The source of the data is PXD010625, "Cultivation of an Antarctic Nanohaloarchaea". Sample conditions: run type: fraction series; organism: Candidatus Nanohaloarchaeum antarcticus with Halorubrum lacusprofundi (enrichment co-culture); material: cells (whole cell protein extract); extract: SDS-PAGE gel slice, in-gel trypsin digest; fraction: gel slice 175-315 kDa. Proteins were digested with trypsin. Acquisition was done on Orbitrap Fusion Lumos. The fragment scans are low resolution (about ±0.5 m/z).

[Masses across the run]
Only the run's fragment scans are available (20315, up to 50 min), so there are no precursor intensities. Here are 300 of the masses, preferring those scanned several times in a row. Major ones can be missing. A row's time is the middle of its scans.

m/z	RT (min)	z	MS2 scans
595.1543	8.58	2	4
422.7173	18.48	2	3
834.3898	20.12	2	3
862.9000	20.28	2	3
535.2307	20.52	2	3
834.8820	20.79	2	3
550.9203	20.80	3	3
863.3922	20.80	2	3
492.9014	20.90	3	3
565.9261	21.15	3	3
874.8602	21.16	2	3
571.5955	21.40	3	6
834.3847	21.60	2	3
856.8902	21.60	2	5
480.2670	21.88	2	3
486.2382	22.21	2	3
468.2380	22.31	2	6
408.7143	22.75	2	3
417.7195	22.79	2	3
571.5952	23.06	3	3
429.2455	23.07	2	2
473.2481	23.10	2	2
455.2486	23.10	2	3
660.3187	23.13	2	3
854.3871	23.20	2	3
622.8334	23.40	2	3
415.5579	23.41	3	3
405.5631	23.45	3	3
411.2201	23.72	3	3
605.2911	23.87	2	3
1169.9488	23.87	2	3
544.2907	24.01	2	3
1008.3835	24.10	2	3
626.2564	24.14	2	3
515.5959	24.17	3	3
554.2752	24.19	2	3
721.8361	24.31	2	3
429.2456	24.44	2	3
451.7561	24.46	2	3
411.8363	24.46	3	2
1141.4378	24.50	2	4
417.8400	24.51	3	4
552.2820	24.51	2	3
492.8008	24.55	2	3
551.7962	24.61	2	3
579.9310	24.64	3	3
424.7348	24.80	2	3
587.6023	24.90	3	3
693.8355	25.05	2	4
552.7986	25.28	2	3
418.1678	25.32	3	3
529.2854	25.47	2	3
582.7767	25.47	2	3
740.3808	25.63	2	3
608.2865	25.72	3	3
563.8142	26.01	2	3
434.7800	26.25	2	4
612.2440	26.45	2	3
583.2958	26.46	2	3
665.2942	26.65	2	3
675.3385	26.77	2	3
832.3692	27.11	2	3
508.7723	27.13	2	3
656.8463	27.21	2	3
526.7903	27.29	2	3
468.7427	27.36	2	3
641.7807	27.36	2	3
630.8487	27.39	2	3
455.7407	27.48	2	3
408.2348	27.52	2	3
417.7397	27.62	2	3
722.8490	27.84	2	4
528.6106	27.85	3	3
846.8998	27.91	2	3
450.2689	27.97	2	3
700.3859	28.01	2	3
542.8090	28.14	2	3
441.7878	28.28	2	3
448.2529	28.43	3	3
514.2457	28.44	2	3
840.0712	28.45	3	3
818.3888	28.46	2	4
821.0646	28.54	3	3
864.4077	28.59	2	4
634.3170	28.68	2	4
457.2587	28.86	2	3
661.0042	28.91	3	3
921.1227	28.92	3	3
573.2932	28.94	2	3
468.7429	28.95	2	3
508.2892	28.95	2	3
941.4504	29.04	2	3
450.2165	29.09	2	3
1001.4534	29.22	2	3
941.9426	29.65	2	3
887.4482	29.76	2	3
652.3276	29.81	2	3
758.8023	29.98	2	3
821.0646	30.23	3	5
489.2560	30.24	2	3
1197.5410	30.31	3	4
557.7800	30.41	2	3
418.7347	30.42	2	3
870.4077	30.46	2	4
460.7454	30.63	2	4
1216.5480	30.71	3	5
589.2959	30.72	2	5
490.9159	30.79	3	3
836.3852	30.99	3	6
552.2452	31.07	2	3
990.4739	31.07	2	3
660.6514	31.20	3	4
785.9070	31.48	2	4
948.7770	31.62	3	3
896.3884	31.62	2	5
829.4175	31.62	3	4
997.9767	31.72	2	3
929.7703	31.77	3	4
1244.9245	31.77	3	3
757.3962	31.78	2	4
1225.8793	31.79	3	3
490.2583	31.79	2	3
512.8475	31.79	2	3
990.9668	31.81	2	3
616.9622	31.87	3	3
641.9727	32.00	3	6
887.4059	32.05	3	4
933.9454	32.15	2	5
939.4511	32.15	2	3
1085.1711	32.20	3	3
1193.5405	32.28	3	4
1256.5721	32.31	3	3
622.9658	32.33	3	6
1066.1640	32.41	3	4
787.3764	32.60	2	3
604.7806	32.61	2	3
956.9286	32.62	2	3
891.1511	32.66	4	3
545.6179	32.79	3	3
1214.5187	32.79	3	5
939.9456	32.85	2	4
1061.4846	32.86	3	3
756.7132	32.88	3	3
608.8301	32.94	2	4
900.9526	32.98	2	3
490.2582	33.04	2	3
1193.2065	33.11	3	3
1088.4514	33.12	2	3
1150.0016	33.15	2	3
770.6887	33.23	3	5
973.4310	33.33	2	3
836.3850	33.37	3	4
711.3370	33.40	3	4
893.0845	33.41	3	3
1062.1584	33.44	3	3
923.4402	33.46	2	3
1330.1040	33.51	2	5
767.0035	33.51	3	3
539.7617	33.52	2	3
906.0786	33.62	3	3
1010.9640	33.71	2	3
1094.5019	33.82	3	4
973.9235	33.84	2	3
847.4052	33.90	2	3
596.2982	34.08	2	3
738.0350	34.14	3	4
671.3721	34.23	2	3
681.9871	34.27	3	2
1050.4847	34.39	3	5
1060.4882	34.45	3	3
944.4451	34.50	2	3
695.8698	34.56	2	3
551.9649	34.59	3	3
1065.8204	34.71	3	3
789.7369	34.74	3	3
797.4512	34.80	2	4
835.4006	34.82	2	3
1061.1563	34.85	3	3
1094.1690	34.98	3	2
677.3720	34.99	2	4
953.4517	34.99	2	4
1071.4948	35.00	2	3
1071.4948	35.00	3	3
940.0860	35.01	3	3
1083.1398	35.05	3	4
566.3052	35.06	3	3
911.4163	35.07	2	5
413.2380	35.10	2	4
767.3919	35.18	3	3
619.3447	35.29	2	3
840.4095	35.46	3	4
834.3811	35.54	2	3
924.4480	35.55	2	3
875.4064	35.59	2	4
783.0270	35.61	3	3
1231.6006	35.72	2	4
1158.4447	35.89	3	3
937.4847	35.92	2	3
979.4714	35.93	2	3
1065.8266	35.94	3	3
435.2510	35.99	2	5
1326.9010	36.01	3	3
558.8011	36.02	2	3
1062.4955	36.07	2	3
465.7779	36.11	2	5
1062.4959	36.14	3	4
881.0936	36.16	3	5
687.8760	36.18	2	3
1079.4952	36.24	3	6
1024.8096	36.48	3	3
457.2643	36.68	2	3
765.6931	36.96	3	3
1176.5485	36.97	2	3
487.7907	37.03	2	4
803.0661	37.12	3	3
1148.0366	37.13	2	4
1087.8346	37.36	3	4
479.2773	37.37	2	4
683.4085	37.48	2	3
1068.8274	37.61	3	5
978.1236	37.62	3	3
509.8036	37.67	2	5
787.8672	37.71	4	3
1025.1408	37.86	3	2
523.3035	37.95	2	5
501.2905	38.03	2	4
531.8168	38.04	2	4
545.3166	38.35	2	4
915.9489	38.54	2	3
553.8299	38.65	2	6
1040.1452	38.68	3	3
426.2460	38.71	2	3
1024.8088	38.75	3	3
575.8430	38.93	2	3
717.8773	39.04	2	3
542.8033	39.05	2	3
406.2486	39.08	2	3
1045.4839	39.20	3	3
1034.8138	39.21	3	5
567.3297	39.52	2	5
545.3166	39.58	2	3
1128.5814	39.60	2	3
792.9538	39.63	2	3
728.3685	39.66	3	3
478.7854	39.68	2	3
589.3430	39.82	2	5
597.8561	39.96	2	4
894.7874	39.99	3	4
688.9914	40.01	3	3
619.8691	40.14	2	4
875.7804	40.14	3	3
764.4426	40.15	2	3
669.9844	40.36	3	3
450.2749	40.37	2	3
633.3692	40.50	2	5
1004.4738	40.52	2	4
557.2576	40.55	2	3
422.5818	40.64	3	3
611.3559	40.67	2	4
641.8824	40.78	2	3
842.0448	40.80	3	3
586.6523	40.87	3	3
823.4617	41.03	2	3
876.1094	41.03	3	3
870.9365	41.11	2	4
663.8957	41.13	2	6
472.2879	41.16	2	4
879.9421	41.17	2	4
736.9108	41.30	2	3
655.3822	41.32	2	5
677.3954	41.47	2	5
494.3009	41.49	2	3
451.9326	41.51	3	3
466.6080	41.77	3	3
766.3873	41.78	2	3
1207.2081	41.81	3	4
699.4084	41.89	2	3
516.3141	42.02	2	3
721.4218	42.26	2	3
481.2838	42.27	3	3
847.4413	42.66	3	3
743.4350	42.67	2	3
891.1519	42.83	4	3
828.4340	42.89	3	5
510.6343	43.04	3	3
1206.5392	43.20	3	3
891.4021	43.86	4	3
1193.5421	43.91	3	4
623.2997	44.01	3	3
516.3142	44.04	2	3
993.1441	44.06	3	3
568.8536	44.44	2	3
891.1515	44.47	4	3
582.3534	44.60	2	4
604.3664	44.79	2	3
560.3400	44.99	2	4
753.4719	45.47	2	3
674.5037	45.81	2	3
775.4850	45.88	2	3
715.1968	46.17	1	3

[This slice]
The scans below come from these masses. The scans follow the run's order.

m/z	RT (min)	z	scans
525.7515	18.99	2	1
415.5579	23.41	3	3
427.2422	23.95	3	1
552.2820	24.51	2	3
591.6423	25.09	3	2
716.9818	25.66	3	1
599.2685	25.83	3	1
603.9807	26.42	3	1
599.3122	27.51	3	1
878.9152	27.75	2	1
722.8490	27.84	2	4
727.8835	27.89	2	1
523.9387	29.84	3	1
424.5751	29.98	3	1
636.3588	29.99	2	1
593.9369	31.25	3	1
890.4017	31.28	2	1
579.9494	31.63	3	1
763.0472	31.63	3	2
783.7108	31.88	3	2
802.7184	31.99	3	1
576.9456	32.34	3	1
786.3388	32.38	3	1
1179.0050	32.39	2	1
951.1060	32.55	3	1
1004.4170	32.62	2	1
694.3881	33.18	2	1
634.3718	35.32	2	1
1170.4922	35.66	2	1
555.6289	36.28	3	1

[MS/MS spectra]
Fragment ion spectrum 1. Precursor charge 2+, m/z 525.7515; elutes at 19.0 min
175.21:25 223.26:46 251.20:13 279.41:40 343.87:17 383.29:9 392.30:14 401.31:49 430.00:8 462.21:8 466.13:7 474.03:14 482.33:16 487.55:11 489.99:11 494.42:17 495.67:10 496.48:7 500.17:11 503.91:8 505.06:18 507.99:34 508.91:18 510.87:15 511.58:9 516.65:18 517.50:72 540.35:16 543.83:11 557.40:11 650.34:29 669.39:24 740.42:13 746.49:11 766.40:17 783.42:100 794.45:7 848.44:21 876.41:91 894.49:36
Assignments:
y(6)-NH3 783.42
b(7) 876.41
y(3) 401.31
a(2) 223.26
y(4)^2 279.41
b(5) 650.34
y(1) 175.21
y(5)-NH3 669.39
a(7) 848.44
y(5)^2 343.87
y(7)^2 482.33
y(4)-NH3 540.35
b(2) 251.20
y(4) 557.40
y(3)-H2O 383.29
a(4) 466.13
Best match: SYNERPER 99%

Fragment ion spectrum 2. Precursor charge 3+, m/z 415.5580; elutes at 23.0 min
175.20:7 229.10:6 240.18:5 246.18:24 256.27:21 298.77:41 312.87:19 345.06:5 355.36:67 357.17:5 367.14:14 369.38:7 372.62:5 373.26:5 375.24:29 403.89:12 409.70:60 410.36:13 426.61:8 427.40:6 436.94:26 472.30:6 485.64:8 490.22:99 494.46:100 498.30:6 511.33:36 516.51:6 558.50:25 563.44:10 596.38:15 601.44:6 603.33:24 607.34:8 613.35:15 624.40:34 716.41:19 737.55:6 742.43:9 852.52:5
Assignments:
y(8)^2 494.46
y(4) 490.22
prec-H2O^3 409.70
b(4)-H2O 511.33
b(5)-H2O 624.40
y(3) 375.24
y(7)^2 436.94
y(9)^2 558.50
y(5) 603.33
y(2) 246.18
b(5)-H2O^2 312.87
y(6) 716.41
b(6)-H2O^2 369.38
y(1) 175.20
y(2)-NH3 229.10
y(4)-H2O 472.30
b(3) 373.26
y(3)-H2O 357.17
b(2)-H2O 240.18
b(7)-H2O 852.52
Best match: EKDRLLDEAR 99%

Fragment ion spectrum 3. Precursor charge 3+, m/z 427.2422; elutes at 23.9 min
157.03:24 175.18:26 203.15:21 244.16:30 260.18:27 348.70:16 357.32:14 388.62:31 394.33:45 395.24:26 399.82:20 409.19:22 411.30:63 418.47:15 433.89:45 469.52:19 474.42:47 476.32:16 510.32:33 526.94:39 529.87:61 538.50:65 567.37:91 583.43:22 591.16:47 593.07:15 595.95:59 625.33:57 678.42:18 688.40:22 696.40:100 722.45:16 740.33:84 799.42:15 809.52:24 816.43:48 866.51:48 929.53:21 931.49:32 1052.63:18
Assignments:
y(6) 696.40
y(5) 567.37
y(3) 411.30
y(8) 866.51
y(11)^2 591.16
y(8)^2 433.89
y(10)^2 526.94
y(4) 510.32
y(1) 175.18
y(7) 809.52
y(9)^2 469.52
y(10) 1052.63
y(6)-H2O 678.42
b(7)^2 357.32
Best match: VKDAGLEGVHVR 99%

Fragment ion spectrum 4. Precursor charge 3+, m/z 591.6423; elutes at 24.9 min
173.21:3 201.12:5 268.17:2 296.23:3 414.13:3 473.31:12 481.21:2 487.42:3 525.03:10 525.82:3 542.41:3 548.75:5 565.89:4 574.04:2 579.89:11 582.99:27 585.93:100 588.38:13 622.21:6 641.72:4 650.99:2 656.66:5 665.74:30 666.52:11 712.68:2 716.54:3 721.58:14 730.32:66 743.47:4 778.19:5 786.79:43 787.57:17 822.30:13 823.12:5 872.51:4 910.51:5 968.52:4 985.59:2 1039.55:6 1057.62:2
Assignments:
prec-H2O^3 585.93
y(13)^2 730.32
y(10)^2 579.89
b(8) 872.51
b(14)^2 743.47
Best match: QADTAKEKDAAIDQLR 80% or none of these 20%

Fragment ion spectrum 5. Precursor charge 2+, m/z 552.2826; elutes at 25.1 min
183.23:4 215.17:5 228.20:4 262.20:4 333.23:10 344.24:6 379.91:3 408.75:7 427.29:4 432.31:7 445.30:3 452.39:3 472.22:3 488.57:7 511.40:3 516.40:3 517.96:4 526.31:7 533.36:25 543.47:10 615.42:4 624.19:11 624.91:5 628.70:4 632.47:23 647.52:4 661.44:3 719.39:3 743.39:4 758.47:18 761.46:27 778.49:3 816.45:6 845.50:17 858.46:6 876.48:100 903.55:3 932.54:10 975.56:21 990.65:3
Assignments:
y(8) 876.48
y(7) 761.46
y(5) 533.36
y(6) 632.47
y(9) 975.56
prec-H2O^2 543.47
y(3) 333.23
y(4) 432.31
y(8)-H2O 858.46
y(6)-NH3 615.42
y(2) 262.20
b(3) 228.20
y(5)-NH3 516.40
b(5) 472.22
Best match: GAVDEVTVADK 99%

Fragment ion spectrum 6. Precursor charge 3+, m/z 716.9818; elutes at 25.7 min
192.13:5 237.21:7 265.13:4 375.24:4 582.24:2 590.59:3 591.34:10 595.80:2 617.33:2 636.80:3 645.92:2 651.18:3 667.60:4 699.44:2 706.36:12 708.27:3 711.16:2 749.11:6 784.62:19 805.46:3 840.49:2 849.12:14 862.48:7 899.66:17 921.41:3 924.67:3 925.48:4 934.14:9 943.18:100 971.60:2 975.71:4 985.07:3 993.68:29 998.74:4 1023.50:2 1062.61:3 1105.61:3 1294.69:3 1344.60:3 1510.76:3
Assignments:
y(17)^2 943.18
y(18)^2 993.68
y(14)^2 784.62
y(16)^2 899.66
y(15)^2 849.12
y(6) 706.36
y(5) 591.34
y(17)-H2O^2 934.14
y(8) 862.48
a(2) 237.21
y(13)^2 749.11
y(3) 375.24
y(12)^2 667.60
b(2) 265.13
y(7) 805.46
b(12) 1344.60
y(10) 1062.61
prec-H2O^3 711.16
b(5) 582.24
Best match: YTSTEAYRDAEGVDTDAER 99%

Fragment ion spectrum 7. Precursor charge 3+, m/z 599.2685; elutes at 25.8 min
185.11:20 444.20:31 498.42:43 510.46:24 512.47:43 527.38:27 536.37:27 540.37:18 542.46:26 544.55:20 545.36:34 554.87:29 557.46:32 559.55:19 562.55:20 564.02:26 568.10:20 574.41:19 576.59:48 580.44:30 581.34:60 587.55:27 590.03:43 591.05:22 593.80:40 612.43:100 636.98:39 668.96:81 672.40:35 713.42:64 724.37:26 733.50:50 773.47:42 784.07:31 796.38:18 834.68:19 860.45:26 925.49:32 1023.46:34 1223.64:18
Assignments:
y(10)^2 612.43
y(11)^2 668.96
y(6) 713.42
y(12)^2 733.50
y(4) 498.42
y(8)^2 512.47
b(8) 773.47
y(8) 1023.46
y(13)^2 784.07
y(15)^3 580.44
y(12)-H2O^2 724.37
b(10)^2 542.46
y(7) 860.45
y(9)-H2O^2 568.10
y(14)^2 834.68
y(10) 1223.64
Best match: GATTELAEYM[Oxidation]SQHADR 99%

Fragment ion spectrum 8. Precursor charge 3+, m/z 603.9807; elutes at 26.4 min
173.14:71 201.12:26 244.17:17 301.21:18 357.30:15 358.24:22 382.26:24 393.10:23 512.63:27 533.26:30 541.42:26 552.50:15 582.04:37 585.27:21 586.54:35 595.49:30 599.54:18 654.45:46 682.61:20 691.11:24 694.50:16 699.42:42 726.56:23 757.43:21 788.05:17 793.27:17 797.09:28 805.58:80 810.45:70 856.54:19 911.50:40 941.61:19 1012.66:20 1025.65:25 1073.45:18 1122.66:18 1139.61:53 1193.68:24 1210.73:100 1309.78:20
Assignments:
y(11) 1210.73
y(16)^2 805.58
a(2) 173.14
y(7) 810.45
y(10) 1139.61
y(5) 654.45
y(8) 911.50
b(2) 201.12
y(4) 541.42
y(9) 1025.65
y(11)-NH3 1193.68
y(13)^2 691.11
b(9)^2 393.10
y(14)^2 726.56
y(12) 1309.78
y(10)-NH3 1122.66
y(2) 244.17
Best match: TVGTAAVANNTGVLC[Carbamidomethyl]HPK 99%

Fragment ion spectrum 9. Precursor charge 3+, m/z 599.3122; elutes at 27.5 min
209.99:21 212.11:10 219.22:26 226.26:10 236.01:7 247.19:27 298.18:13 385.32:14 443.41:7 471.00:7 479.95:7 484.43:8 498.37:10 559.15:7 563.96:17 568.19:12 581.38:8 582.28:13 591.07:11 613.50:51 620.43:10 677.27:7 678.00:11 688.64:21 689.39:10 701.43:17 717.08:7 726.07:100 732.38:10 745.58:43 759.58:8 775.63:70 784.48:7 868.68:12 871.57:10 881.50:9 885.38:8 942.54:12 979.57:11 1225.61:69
Assignments:
y(14)^2 726.07
y(15)^2 775.63
y(12) 1225.61
y(12)^2 613.50
b(2) 247.19
a(2) 219.22
y(6) 701.43
y(9) 942.54
y(8) 885.38
y(14)^3 484.43
y(13)^2 677.27
y(14)-H2O^2 717.08
Best match: FVVPKPGEGPSPEAQEK 90%

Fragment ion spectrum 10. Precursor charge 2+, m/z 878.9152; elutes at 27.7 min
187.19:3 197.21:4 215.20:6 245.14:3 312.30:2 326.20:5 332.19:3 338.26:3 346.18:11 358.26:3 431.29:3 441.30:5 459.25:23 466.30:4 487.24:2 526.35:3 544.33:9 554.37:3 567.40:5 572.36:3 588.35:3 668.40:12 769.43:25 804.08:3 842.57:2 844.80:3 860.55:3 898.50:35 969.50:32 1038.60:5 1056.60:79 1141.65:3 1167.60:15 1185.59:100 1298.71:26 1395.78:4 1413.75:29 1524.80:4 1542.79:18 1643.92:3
Assignments:
y(10) 1185.59
y(9) 1056.60
y(7) 898.50
y(8) 969.50
y(12) 1413.75
y(11) 1298.71
y(6) 769.43
b(4) 459.25
y(13) 1542.79
y(10)-H2O 1167.60
y(5) 668.40
a(5) 544.33
b(2) 215.20
y(9)-H2O 1038.60
y(4) 567.40
b(4)-H2O 441.30
b(3)-H2O 326.20
y(13)-H2O 1524.80
y(12)-H2O 1395.78
y(3) 466.30
b(2)-H2O 197.21
a(2) 187.19
b(5) 572.36
y(2) 338.26
b(5)-H2O 554.37
a(4) 431.29
y(14) 1643.92
Best match: LTEDIESAETTTQYR 99%

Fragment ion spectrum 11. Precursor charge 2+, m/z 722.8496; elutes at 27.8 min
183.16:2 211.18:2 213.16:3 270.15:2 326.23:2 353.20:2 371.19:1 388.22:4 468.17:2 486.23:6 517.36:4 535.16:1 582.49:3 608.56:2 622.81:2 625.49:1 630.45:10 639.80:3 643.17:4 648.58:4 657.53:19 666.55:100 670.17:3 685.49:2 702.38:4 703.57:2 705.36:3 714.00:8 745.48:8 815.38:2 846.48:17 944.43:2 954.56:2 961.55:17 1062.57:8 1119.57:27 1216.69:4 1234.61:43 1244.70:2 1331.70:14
Assignments:
y(13)^2 666.55
y(12) 1234.61
y(11) 1119.57
y(13)-H2O^2 657.53
y(9) 961.55
y(8) 846.48
y(13) 1331.70
y(6) 630.45
y(10) 1062.57
prec-H2O^2 714.00
y(7) 745.48
y(5) 517.36
y(12)-H2O 1216.69
y(4) 388.22
b(8) 815.38
b(2) 211.18
b(3) 326.23
a(2) 183.16
Best match: IPDGTDTDLEAAAR 99%

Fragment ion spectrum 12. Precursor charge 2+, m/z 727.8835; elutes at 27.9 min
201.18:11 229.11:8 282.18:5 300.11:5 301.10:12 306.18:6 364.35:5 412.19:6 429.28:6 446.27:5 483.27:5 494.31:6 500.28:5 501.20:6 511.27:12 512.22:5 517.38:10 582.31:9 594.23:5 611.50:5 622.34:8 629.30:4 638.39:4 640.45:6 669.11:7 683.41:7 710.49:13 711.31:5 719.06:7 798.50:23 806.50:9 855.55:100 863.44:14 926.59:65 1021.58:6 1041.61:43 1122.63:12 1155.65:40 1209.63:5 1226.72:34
Assignments:
y(9) 855.55
y(10) 926.59
y(11) 1041.61
y(12) 1155.65
y(13) 1226.72
y(8) 798.50
y(7)-NH3 710.49
b(5)-H2O 511.27
a(2) 201.18
y(5) 517.38
b(6)-H2O 582.31
b(2) 229.11
prec-H2O^2 719.06
y(4)-NH3 429.28
a(5) 501.20
y(7)^2 364.35
b(3) 300.11
b(3)-H2O 282.18
y(4) 446.27
y(5)-NH3 500.28
a(7) 629.30
Best match: EVANDAGAPIATVAR 99%

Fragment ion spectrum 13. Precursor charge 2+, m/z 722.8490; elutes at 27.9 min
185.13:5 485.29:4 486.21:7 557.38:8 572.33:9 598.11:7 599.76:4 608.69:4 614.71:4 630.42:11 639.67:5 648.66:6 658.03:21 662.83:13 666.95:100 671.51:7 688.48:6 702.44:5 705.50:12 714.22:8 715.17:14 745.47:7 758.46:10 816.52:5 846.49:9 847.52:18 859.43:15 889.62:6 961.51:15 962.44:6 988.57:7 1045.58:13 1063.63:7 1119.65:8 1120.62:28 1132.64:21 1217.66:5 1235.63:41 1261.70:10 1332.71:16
The same precursor as scan 11 and at about the same time. Shared peaks include that scan's y(6), y(7), y(8), y(9) and y(11).
Assignments:
y(9) 961.51
y(10)-NH3 1045.58
y(6) 630.42
y(8) 846.49
y(11) 1119.65
y(7) 745.47
y(9) iso1 962.44
y(12)-NH3 1217.66
Best match: IPDGTDTDLEAAAR 90%

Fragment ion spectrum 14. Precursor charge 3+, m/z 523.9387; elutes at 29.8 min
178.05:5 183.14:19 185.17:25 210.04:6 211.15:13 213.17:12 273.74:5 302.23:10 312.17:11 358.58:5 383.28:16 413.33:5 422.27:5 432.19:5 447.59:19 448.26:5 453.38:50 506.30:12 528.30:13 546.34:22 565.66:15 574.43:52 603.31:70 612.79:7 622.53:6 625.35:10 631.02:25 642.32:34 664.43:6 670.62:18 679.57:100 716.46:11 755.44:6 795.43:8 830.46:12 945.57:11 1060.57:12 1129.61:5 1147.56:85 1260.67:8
Assignments:
y(12)^2 679.57
y(10) 1147.56
y(5) 603.31
y(10)^2 574.43
y(12)^3 453.38
a(2) 185.17
y(11)^2 631.02
y(4) 546.34
y(12)-H2O^3 or y(12)-NH3^3 447.59
y(3) 383.28
y(4)-H2O 528.30
y(7) 830.46
y(9) 1060.57
b(2) 213.17
y(2) 312.17
y(8) 945.57
y(6) 716.46
y(5)^2 302.23
b(6) 625.35
y(11) 1260.67
y(10)-H2O 1129.61
y(4)^2 273.74
Best match: VLPISDDNLGYAHR 99%

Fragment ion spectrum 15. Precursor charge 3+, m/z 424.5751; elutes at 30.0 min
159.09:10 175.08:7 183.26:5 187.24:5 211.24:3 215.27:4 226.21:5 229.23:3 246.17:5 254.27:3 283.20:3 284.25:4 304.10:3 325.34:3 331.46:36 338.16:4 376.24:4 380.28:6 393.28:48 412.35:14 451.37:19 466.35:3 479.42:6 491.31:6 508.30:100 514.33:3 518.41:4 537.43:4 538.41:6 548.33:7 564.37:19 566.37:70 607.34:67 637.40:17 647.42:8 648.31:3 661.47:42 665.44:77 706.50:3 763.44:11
Assignments:
y(4) 508.30
b(7) 665.44
b(6) 566.37
y(5) 607.34
y(3) 393.28
a(7) 637.40
b(4) 412.35
y(7) 763.44
b(7)-H2O 647.42
b(6)-H2O 548.33
y(1) 175.08
y(2) 246.17
b(2) 226.21
y(3)-NH3 376.24
y(6) 706.50
y(2)-NH3 229.23
b(7)-H2O iso1 648.31
Best match: KPSVPGVVDFAR 99%

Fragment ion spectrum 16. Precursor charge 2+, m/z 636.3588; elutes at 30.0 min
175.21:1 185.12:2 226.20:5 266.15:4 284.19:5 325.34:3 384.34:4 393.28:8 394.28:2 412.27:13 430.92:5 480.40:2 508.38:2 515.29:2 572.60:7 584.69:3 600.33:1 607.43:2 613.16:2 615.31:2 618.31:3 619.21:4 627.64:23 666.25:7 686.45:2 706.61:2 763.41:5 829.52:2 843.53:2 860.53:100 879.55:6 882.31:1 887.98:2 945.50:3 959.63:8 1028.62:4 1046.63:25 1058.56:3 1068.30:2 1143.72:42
Same neutral mass as scan 15, at another charge and at about the same time. The peaks in common include that scan's b(2), b(4), y(1), y(3), y(4), y(5) and y(7).
Assignments:
y(8) 860.53
y(11) 1143.72
y(10) 1046.63
prec-H2O^2 627.64
b(4) 412.27
y(3) 393.28
y(9) 959.63
y(11)^2 572.60
b(9) 879.55
b(2) 226.20
y(8)^2 430.92
y(7) 763.41
y(10)-H2O 1028.62
a(4) 384.34
y(8)-NH3 843.53
y(5) 607.43
y(9)^2 480.40
y(4) 508.38
y(1) 175.21
Best match: KPSVPGVVDFAR 99%

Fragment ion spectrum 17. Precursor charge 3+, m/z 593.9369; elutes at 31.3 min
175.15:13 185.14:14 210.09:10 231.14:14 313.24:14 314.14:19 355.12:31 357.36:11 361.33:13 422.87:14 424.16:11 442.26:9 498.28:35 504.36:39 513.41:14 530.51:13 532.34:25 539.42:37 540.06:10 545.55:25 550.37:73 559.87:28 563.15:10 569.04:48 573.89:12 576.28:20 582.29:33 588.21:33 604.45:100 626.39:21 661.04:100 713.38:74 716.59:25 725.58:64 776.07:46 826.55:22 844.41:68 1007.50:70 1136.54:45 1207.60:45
Against scan 7, this peptide measures about 15.99 Da lighter. The peaks in common include that scan's y(4) and y(6). Moved by the same mass, divided by the ion's charge: that scan's y(7) to 844.41, y(8) to 1007.50, y(8)^2 to 504.36, y(10) to 1207.60, y(10)^2 to 604.45.
Assignments:
y(11)^2 661.04
y(10)^2 604.45
y(6) 713.38
y(8) 1007.50
y(7) 844.41
y(12)^2 725.58
y(9)^2 569.04
y(13)^2 776.07
y(10) 1207.60
y(9) 1136.54
y(8)^2 504.36
y(4) 498.28
prec-H2O^3 588.21
y(9)-H2O^2 559.87
y(12)-H2O^2 716.59
y(14)^2 826.55
y(5) 626.39
y(7)^2 422.87
b(4)-H2O 313.24
y(1) 175.15
y(3) 361.33
y(6)^2 357.36
b(5)-H2O 442.26
Best match: GATTELAEYMSQHADR 99%

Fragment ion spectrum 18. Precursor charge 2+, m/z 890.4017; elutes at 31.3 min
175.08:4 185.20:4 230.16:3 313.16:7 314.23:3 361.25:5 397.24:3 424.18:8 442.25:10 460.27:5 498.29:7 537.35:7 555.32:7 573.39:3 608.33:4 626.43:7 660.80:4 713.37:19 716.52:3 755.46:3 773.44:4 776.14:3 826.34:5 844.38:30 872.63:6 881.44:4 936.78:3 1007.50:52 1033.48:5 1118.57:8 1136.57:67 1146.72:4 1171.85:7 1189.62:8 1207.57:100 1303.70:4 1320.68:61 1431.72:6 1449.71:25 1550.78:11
The same neutral mass as scan 17, at another charge and at about the same time. Shared peaks include that scan's y(4), y(6), y(7), y(8), y(9), y(10), y(11)^2 and y(13)^2.
Assignments:
y(10) 1207.57
y(9) 1136.57
y(11) 1320.68
y(8) 1007.50
y(7) 844.38
y(12) 1449.71
y(6) 713.37
y(13) 1550.78
b(5)-H2O 442.25
y(9)-H2O 1118.57
y(10)-H2O 1189.62
y(4) 498.29
b(4)-H2O 313.16
b(6)-H2O 555.32
y(12)-H2O 1431.72
b(5) 460.27
y(3) 361.25
y(11)^2 660.80
y(5)-H2O 608.33
b(8) 773.44
y(1) 175.08
y(11)-NH3 1303.70
prec-H2O^2 881.44
y(13)^2 776.14
b(3) 230.16
b(8)-H2O 755.46
y(12)-H2O^2 716.52
b(6) 573.39
Best match: GATTELAEYMSQHADR 99%

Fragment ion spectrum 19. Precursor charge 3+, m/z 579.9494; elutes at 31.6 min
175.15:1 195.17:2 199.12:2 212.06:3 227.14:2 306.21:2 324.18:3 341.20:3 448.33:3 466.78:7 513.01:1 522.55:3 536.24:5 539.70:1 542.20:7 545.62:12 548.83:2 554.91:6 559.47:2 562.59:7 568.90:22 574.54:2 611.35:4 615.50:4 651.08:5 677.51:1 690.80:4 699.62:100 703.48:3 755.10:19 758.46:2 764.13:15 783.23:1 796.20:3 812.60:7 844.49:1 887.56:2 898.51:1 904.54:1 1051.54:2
Assignments:
y(11)^2 699.62
y(12)-H2O^2 755.10
y(12)^2 764.13
y(11)^3 466.78
y(13)^3 542.20
y(13)^2 812.60
y(10)^2 651.08
y(9)^2 615.50
y(5) 611.35
b(3)-NH3 324.18
y(8)^2 522.55
y(4) 448.33
b(2) 212.06
b(3) 341.20
Best match: NPEPAWREFYTTAR 99%

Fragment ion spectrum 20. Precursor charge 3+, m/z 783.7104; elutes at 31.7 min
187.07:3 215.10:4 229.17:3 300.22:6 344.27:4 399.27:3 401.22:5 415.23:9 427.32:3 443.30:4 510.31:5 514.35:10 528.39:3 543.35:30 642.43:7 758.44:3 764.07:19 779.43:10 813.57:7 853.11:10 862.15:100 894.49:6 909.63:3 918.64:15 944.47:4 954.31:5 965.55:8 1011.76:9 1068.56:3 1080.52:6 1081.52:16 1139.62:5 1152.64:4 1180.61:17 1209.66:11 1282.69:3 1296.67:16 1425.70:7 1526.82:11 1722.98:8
Assignments:
y(16)^2 862.15
y(5) 543.35
y(14)^2 764.07
y(12) 1296.67
y(17)^2 918.64
y(14) 1526.82
y(11) 1209.66
y(7) 779.43
b(5) 514.35
y(16)-H2O^2 853.11
a(4) 415.23
y(19)^2 1011.76
y(16) 1722.98
y(9) 965.55
y(15)^2 813.57
y(13) 1425.70
y(6) 642.43
a(3) 300.22
y(8) 894.49
y(10) 1080.52
y(18)^2 954.31
b(2) 215.10
b(4) 443.30
y(17)-H2O^2 909.63
a(2) 187.07
Best match: VDIDALPVTESEDADHVPAAER 99%

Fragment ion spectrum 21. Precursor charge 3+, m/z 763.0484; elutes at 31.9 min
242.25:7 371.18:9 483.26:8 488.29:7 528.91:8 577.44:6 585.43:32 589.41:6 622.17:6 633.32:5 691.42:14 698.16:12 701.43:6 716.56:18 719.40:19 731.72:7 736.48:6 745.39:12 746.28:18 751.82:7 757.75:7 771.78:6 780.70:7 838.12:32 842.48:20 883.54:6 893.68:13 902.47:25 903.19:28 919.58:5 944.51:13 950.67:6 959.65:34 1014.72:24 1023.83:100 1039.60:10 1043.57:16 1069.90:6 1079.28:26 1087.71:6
Assignments:
y(17)^2 1023.83
y(8) 959.65
y(10)^2 585.43
y(14)^2 838.12
y(15)^2 902.47
y(17)-H2O^2 1014.72
y(12)^2 716.56
y(15)-H2O^2 893.68
y(9)-NH3 1039.60
b(3) 371.18
y(9)^2 528.91
b(2) 242.25
y(18)^2 1087.71
b(16)-H2O^2 919.58
Best match: LQELENEFDLPTQNSPTRR 99%

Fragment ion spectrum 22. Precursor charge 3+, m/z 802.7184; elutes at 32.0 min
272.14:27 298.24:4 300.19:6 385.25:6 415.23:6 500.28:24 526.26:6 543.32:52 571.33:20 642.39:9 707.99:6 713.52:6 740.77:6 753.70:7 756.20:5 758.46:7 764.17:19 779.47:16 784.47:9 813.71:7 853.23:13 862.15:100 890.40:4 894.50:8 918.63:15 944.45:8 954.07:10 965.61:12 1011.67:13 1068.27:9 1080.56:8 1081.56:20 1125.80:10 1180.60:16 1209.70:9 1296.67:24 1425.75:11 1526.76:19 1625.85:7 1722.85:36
Relative to scan 20, the neutral mass is about 57.02 Da heavier. Shared peaks include that scan's y(14), y(14)^2, y(15)^2, y(16), y(16)^2, y(17)^2, y(18)^2 and y(19)^2. Moved by the same mass: that scan's b(2) to 272.14, b(4) to 500.28, b(5) to 571.33.
Assignments:
y(16)^2 862.15
y(5) 543.32
y(16) 1722.85
b(2) 272.14
y(12) 1296.67
b(4) 500.28
b(5) 571.33
y(14)^2 764.17
y(14) 1526.76
y(7) 779.47
y(17)^2 918.63
y(16)-H2O^2 853.23
y(19)^2 1011.67
y(9) 965.61
y(13) 1425.75
y(18)^2 954.07
y(21)^2 1125.80
y(6) 642.39
y(11) 1209.70
y(20)^2 1068.27
y(10) 1080.56
y(8) 894.50
y(15) 1625.85
y(15)^2 813.71
b(3) 385.25
y(13)^2 713.52
y(5)-NH3 526.26
Best match: [Carbamidomethyl]-VDIDALPVTESEDADHVPAAER 70% or VD[Carbamidomethyl]IDALPVTESEDADHVPAAER 15%

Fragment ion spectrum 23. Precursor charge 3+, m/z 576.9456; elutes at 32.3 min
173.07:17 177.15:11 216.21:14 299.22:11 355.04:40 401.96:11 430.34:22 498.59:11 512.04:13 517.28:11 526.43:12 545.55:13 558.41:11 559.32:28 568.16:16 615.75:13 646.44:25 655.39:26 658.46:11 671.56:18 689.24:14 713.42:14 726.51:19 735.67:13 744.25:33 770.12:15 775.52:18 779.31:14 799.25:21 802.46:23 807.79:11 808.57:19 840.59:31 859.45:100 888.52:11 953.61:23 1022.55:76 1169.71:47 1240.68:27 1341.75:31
Assignments: no ion series assigned
Best match: none found

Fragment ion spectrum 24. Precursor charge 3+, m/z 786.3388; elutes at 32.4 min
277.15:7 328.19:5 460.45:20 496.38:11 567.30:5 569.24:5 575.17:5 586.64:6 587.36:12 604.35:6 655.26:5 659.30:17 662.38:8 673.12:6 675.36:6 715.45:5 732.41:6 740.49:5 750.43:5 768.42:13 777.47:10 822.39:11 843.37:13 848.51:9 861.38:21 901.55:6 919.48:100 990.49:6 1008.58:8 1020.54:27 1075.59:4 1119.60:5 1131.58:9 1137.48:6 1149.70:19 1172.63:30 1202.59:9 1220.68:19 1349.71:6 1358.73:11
Assignments:
y(7) 919.48
y(8) 1020.54
b(8) 861.38
y(7)^2 460.45
y(9) 1149.70
y(10) 1220.68
y(5) 659.30
b(8)-H2O 843.37
b(14)^2 768.42
b(5)-NH3 587.36
y(4) 496.38
y(6) 822.39
y(10)-H2O 1202.59
y(9)-H2O 1131.58
y(11) 1349.71
b(10) 1137.48
b(7) 732.41
y(7)-H2O 901.55
b(9)-H2O 990.49
b(5) 604.35
b(10)-H2O 1119.60
b(10)^2 569.24
b(7)-NH3 715.45
Best match: QVDTC[Carbamidomethyl]AGEFEAETPYYYSAR 99%

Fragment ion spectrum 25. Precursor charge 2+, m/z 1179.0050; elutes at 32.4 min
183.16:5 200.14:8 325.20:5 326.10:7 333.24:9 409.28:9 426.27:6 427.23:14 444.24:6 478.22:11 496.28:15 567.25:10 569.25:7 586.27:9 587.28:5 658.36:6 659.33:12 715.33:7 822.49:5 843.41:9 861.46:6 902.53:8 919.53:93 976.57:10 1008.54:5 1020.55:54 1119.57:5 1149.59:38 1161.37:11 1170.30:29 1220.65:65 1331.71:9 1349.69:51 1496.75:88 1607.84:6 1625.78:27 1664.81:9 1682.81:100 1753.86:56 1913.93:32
The same neutral mass as scan 24, in a different charge state and at about the same time. The peaks in common include scan 24's y(4), y(5), y(6), y(7), y(8), y(9), y(10) and y(11).
Assignments:
y(14) 1682.81
y(7) 919.53
y(12) 1496.75
y(10) 1220.65
y(15) 1753.86
y(8) 1020.55
y(11) 1349.69
y(9) 1149.59
y(16) 1913.93
prec-H2O^2 1170.30
y(13) 1625.78
y(4) 496.28
b(4)-NH3 427.23
y(5) 659.33
y(4)-H2O 478.22
y(14)-H2O 1664.81
y(11)-H2O 1331.71
y(3) 333.24
b(5)-H2O 586.27
b(8)-H2O 843.41
a(2) 200.14
y(7)-NH3 902.53
b(7)-NH3 715.33
b(3)-NH3 326.10
b(6)-NH3 658.36
b(8) 861.46
y(13)-H2O 1607.84
b(4) 444.24
b(4)-H2O 426.27
b(3)-H2O 325.20
y(6) 822.49
b(9) 1008.54
b(10)-H2O 1119.57
Best match: QVDTC[Carbamidomethyl]AGEFEAETPYYYSAR 99%

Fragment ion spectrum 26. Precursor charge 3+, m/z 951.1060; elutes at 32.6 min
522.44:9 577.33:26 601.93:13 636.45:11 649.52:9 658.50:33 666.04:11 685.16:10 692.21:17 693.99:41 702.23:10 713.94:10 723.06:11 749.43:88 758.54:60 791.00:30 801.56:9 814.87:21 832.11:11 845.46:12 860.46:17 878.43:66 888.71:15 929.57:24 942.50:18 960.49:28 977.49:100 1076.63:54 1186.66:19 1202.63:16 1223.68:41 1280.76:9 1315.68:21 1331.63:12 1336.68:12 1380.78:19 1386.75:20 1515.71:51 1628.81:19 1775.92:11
Assignments:
y(11) 977.49
y(9) 749.43
y(10) 878.43
b(13)^2 758.54
y(12) 1076.63
b(13) 1515.71
b(12)^2 693.99
y(13) 1223.68
b(11)^2 658.50
b(8) 960.49
y(7) 577.33
b(11) 1315.68
b(14)^2 814.87
b(12) 1386.75
b(10) 1186.66
b(14) 1628.81
b(8)-H2O 942.50
y(10)-H2O 860.46
b(15)^2 888.71
y(14) 1336.68
b(7) 845.46
b(15) 1775.92
Best match: LADC[Carbamidomethyl]QTRDPEEAELFVVEGDSAGGSAK 99%

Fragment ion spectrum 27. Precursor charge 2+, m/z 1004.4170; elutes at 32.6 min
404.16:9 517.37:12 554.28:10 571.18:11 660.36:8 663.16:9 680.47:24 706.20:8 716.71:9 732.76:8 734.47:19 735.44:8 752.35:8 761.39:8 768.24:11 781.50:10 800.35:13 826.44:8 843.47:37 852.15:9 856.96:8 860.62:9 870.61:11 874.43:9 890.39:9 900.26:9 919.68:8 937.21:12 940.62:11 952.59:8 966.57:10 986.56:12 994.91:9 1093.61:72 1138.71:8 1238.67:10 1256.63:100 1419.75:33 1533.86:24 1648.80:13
Assignments:
y(9) 1256.63
y(8) 1093.61
y(6) 843.47
y(10) 1419.75
y(11) 1533.86
y(5) 680.47
b(6)-H2O 734.47
y(12) 1648.80
y(4) 517.37
b(5)-H2O 571.18
y(9)-H2O 1238.67
y(3) 404.16
b(6) 752.35
y(6)-NH3 826.44
Best match: ETEDNYYSYYYLNDR 99%

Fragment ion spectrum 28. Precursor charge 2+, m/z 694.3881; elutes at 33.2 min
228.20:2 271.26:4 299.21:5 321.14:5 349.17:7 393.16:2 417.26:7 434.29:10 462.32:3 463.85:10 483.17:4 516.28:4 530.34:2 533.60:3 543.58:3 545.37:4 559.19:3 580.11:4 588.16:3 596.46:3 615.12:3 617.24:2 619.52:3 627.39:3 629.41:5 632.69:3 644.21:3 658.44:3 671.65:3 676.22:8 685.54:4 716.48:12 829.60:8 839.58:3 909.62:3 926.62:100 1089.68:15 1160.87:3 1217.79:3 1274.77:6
Assignments:
y(8) 926.62
y(9) 1089.68
y(6) 716.48
y(8)^2 463.85
a(5) 434.29
y(7) 829.60
y(3) 417.26
y(12) 1274.77
b(4) 299.21
y(5) 629.41
y(9)^2 545.37
prec-H2O^2 685.54
a(4) 271.26
y(4) 516.28
y(8)-NH3 909.62
b(5) 462.32
y(11) 1217.79
b(3) 228.20
Best match: IGGAYPISLVNQR 99%

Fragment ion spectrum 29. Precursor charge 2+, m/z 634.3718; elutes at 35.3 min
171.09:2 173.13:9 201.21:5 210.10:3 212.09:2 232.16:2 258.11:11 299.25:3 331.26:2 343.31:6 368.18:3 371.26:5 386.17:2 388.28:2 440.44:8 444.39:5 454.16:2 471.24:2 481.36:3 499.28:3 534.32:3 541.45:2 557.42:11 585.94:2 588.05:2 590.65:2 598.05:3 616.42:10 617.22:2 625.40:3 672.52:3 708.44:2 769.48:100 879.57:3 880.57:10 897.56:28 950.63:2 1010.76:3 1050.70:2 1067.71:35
Assignments:
y(7) 769.48
y(10) 1067.71
y(8) 897.56
b(3) 258.11
y(5) 557.42
y(8)-NH3 880.57
a(2) 173.13
a(4) 343.31
b(4) 371.26
b(2) 201.21
y(4) 444.39
b(5) 499.28
b(5)-H2O 481.36
y(9) 1010.76
y(10)^2 534.32
y(8)-H2O 879.57
y(6) 672.52
prec-H2O^2 625.40
y(2) 232.16
y(3) 331.26
y(10)-NH3 1050.70
a(5) 471.24
Best match: SIGLQPDILVGR 99%

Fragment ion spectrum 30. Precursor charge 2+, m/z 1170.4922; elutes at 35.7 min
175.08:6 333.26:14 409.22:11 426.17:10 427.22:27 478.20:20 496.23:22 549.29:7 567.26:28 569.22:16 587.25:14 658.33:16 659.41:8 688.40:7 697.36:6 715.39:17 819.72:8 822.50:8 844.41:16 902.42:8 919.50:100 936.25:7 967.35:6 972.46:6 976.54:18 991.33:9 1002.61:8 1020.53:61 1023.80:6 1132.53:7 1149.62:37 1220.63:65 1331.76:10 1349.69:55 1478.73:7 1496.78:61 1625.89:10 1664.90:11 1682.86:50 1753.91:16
Compared with scan 24, this peptide measures about 17.02 Da lighter. The peaks in common include that scan's y(4), y(5), y(6), y(7), y(8), y(9), y(10) and y(11). Shifted by that mass: that scan's b(5) to 587.25, b(7) to 715.39, b(8) to 844.41.
Assignments:
y(7) 919.50
y(10) 1220.63
y(8) 1020.53
y(12) 1496.78
y(11) 1349.69
y(14) 1682.86
y(9) 1149.62
b(4) 427.22
y(4) 496.23
b(7) 715.39
b(6) 658.33
y(15) 1753.91
b(5)-H2O 569.22
b(8) 844.41
b(5) 587.25
y(3) 333.26
b(4)-H2O 409.22
y(11)-H2O 1331.76
y(13) 1625.89
b(9) 991.33
y(5) 659.41
y(8)-H2O 1002.61
y(6) 822.50
y(7)-NH3 902.42
y(9)-NH3 1132.53
y(12)-H2O 1478.73
b(7)-H2O 697.36
y(1) 175.08
Best match: [Gln->pyro-Glu]-QVDTC[Carbamidomethyl]AGEFEAETPYYYSAR 99%

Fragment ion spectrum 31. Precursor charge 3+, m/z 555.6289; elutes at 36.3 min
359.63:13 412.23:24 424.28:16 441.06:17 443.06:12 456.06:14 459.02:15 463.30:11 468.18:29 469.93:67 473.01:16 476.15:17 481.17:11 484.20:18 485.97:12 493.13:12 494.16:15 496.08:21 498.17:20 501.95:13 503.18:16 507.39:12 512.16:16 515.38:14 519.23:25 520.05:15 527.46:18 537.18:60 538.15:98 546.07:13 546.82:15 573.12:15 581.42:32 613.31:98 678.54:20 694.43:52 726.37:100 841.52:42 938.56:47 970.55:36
Assignments:
b(6) 726.37
b(5) 613.31
y(8)^2 469.93
y(6) 694.43
y(8) 938.56
y(7) 841.52
b(8) 970.55
y(5) 581.42
y(4) 468.18
b(7)^2 or y(7)-H2O^2 412.23
b(4) 498.17
b(8)^2 485.97
Best match: ERDPDLPFILYTGK picked at isotope +1 99%

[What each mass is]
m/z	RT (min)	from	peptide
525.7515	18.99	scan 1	SYNERPER
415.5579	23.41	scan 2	EKDRLLDEAR
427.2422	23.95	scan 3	VKDAGLEGVHVR
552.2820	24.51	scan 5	GAVDEVTVADK
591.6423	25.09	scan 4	QADTAKEKDAAIDQLR (uncertain)
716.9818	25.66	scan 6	YTSTEAYRDAEGVDTDAER
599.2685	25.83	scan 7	GATTELAEYM[Oxidation]SQHADR
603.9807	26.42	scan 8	TVGTAAVANNTGVLC[Carbamidomethyl]HPK
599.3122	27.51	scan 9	FVVPKPGEGPSPEAQEK
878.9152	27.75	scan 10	LTEDIESAETTTQYR
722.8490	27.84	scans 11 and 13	IPDGTDTDLEAAAR
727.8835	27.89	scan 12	EVANDAGAPIATVAR
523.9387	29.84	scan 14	VLPISDDNLGYAHR
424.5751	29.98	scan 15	KPSVPGVVDFAR
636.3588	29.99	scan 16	KPSVPGVVDFAR
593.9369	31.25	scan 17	GATTELAEYMSQHADR
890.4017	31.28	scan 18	GATTELAEYMSQHADR
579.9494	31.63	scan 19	NPEPAWREFYTTAR
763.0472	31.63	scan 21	LQELENEFDLPTQNSPTRR
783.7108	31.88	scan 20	VDIDALPVTESEDADHVPAAER
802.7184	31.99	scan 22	[Carbamidomethyl]-VDIDALPVTESEDADHVPAAER (site uncertain)
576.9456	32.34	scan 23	not assigned
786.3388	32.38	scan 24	QVDTC[Carbamidomethyl]AGEFEAETPYYYSAR
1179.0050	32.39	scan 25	QVDTC[Carbamidomethyl]AGEFEAETPYYYSAR
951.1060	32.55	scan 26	LADC[Carbamidomethyl]QTRDPEEAELFVVEGDSAGGSAK
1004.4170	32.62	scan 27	ETEDNYYSYYYLNDR
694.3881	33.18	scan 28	IGGAYPISLVNQR
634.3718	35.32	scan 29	SIGLQPDILVGR
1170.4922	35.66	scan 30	[Gln->pyro-Glu]-QVDTC[Carbamidomethyl]AGEFEAETPYYYSAR
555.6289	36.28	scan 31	ERDPDLPFILYTGK picked at isotope +1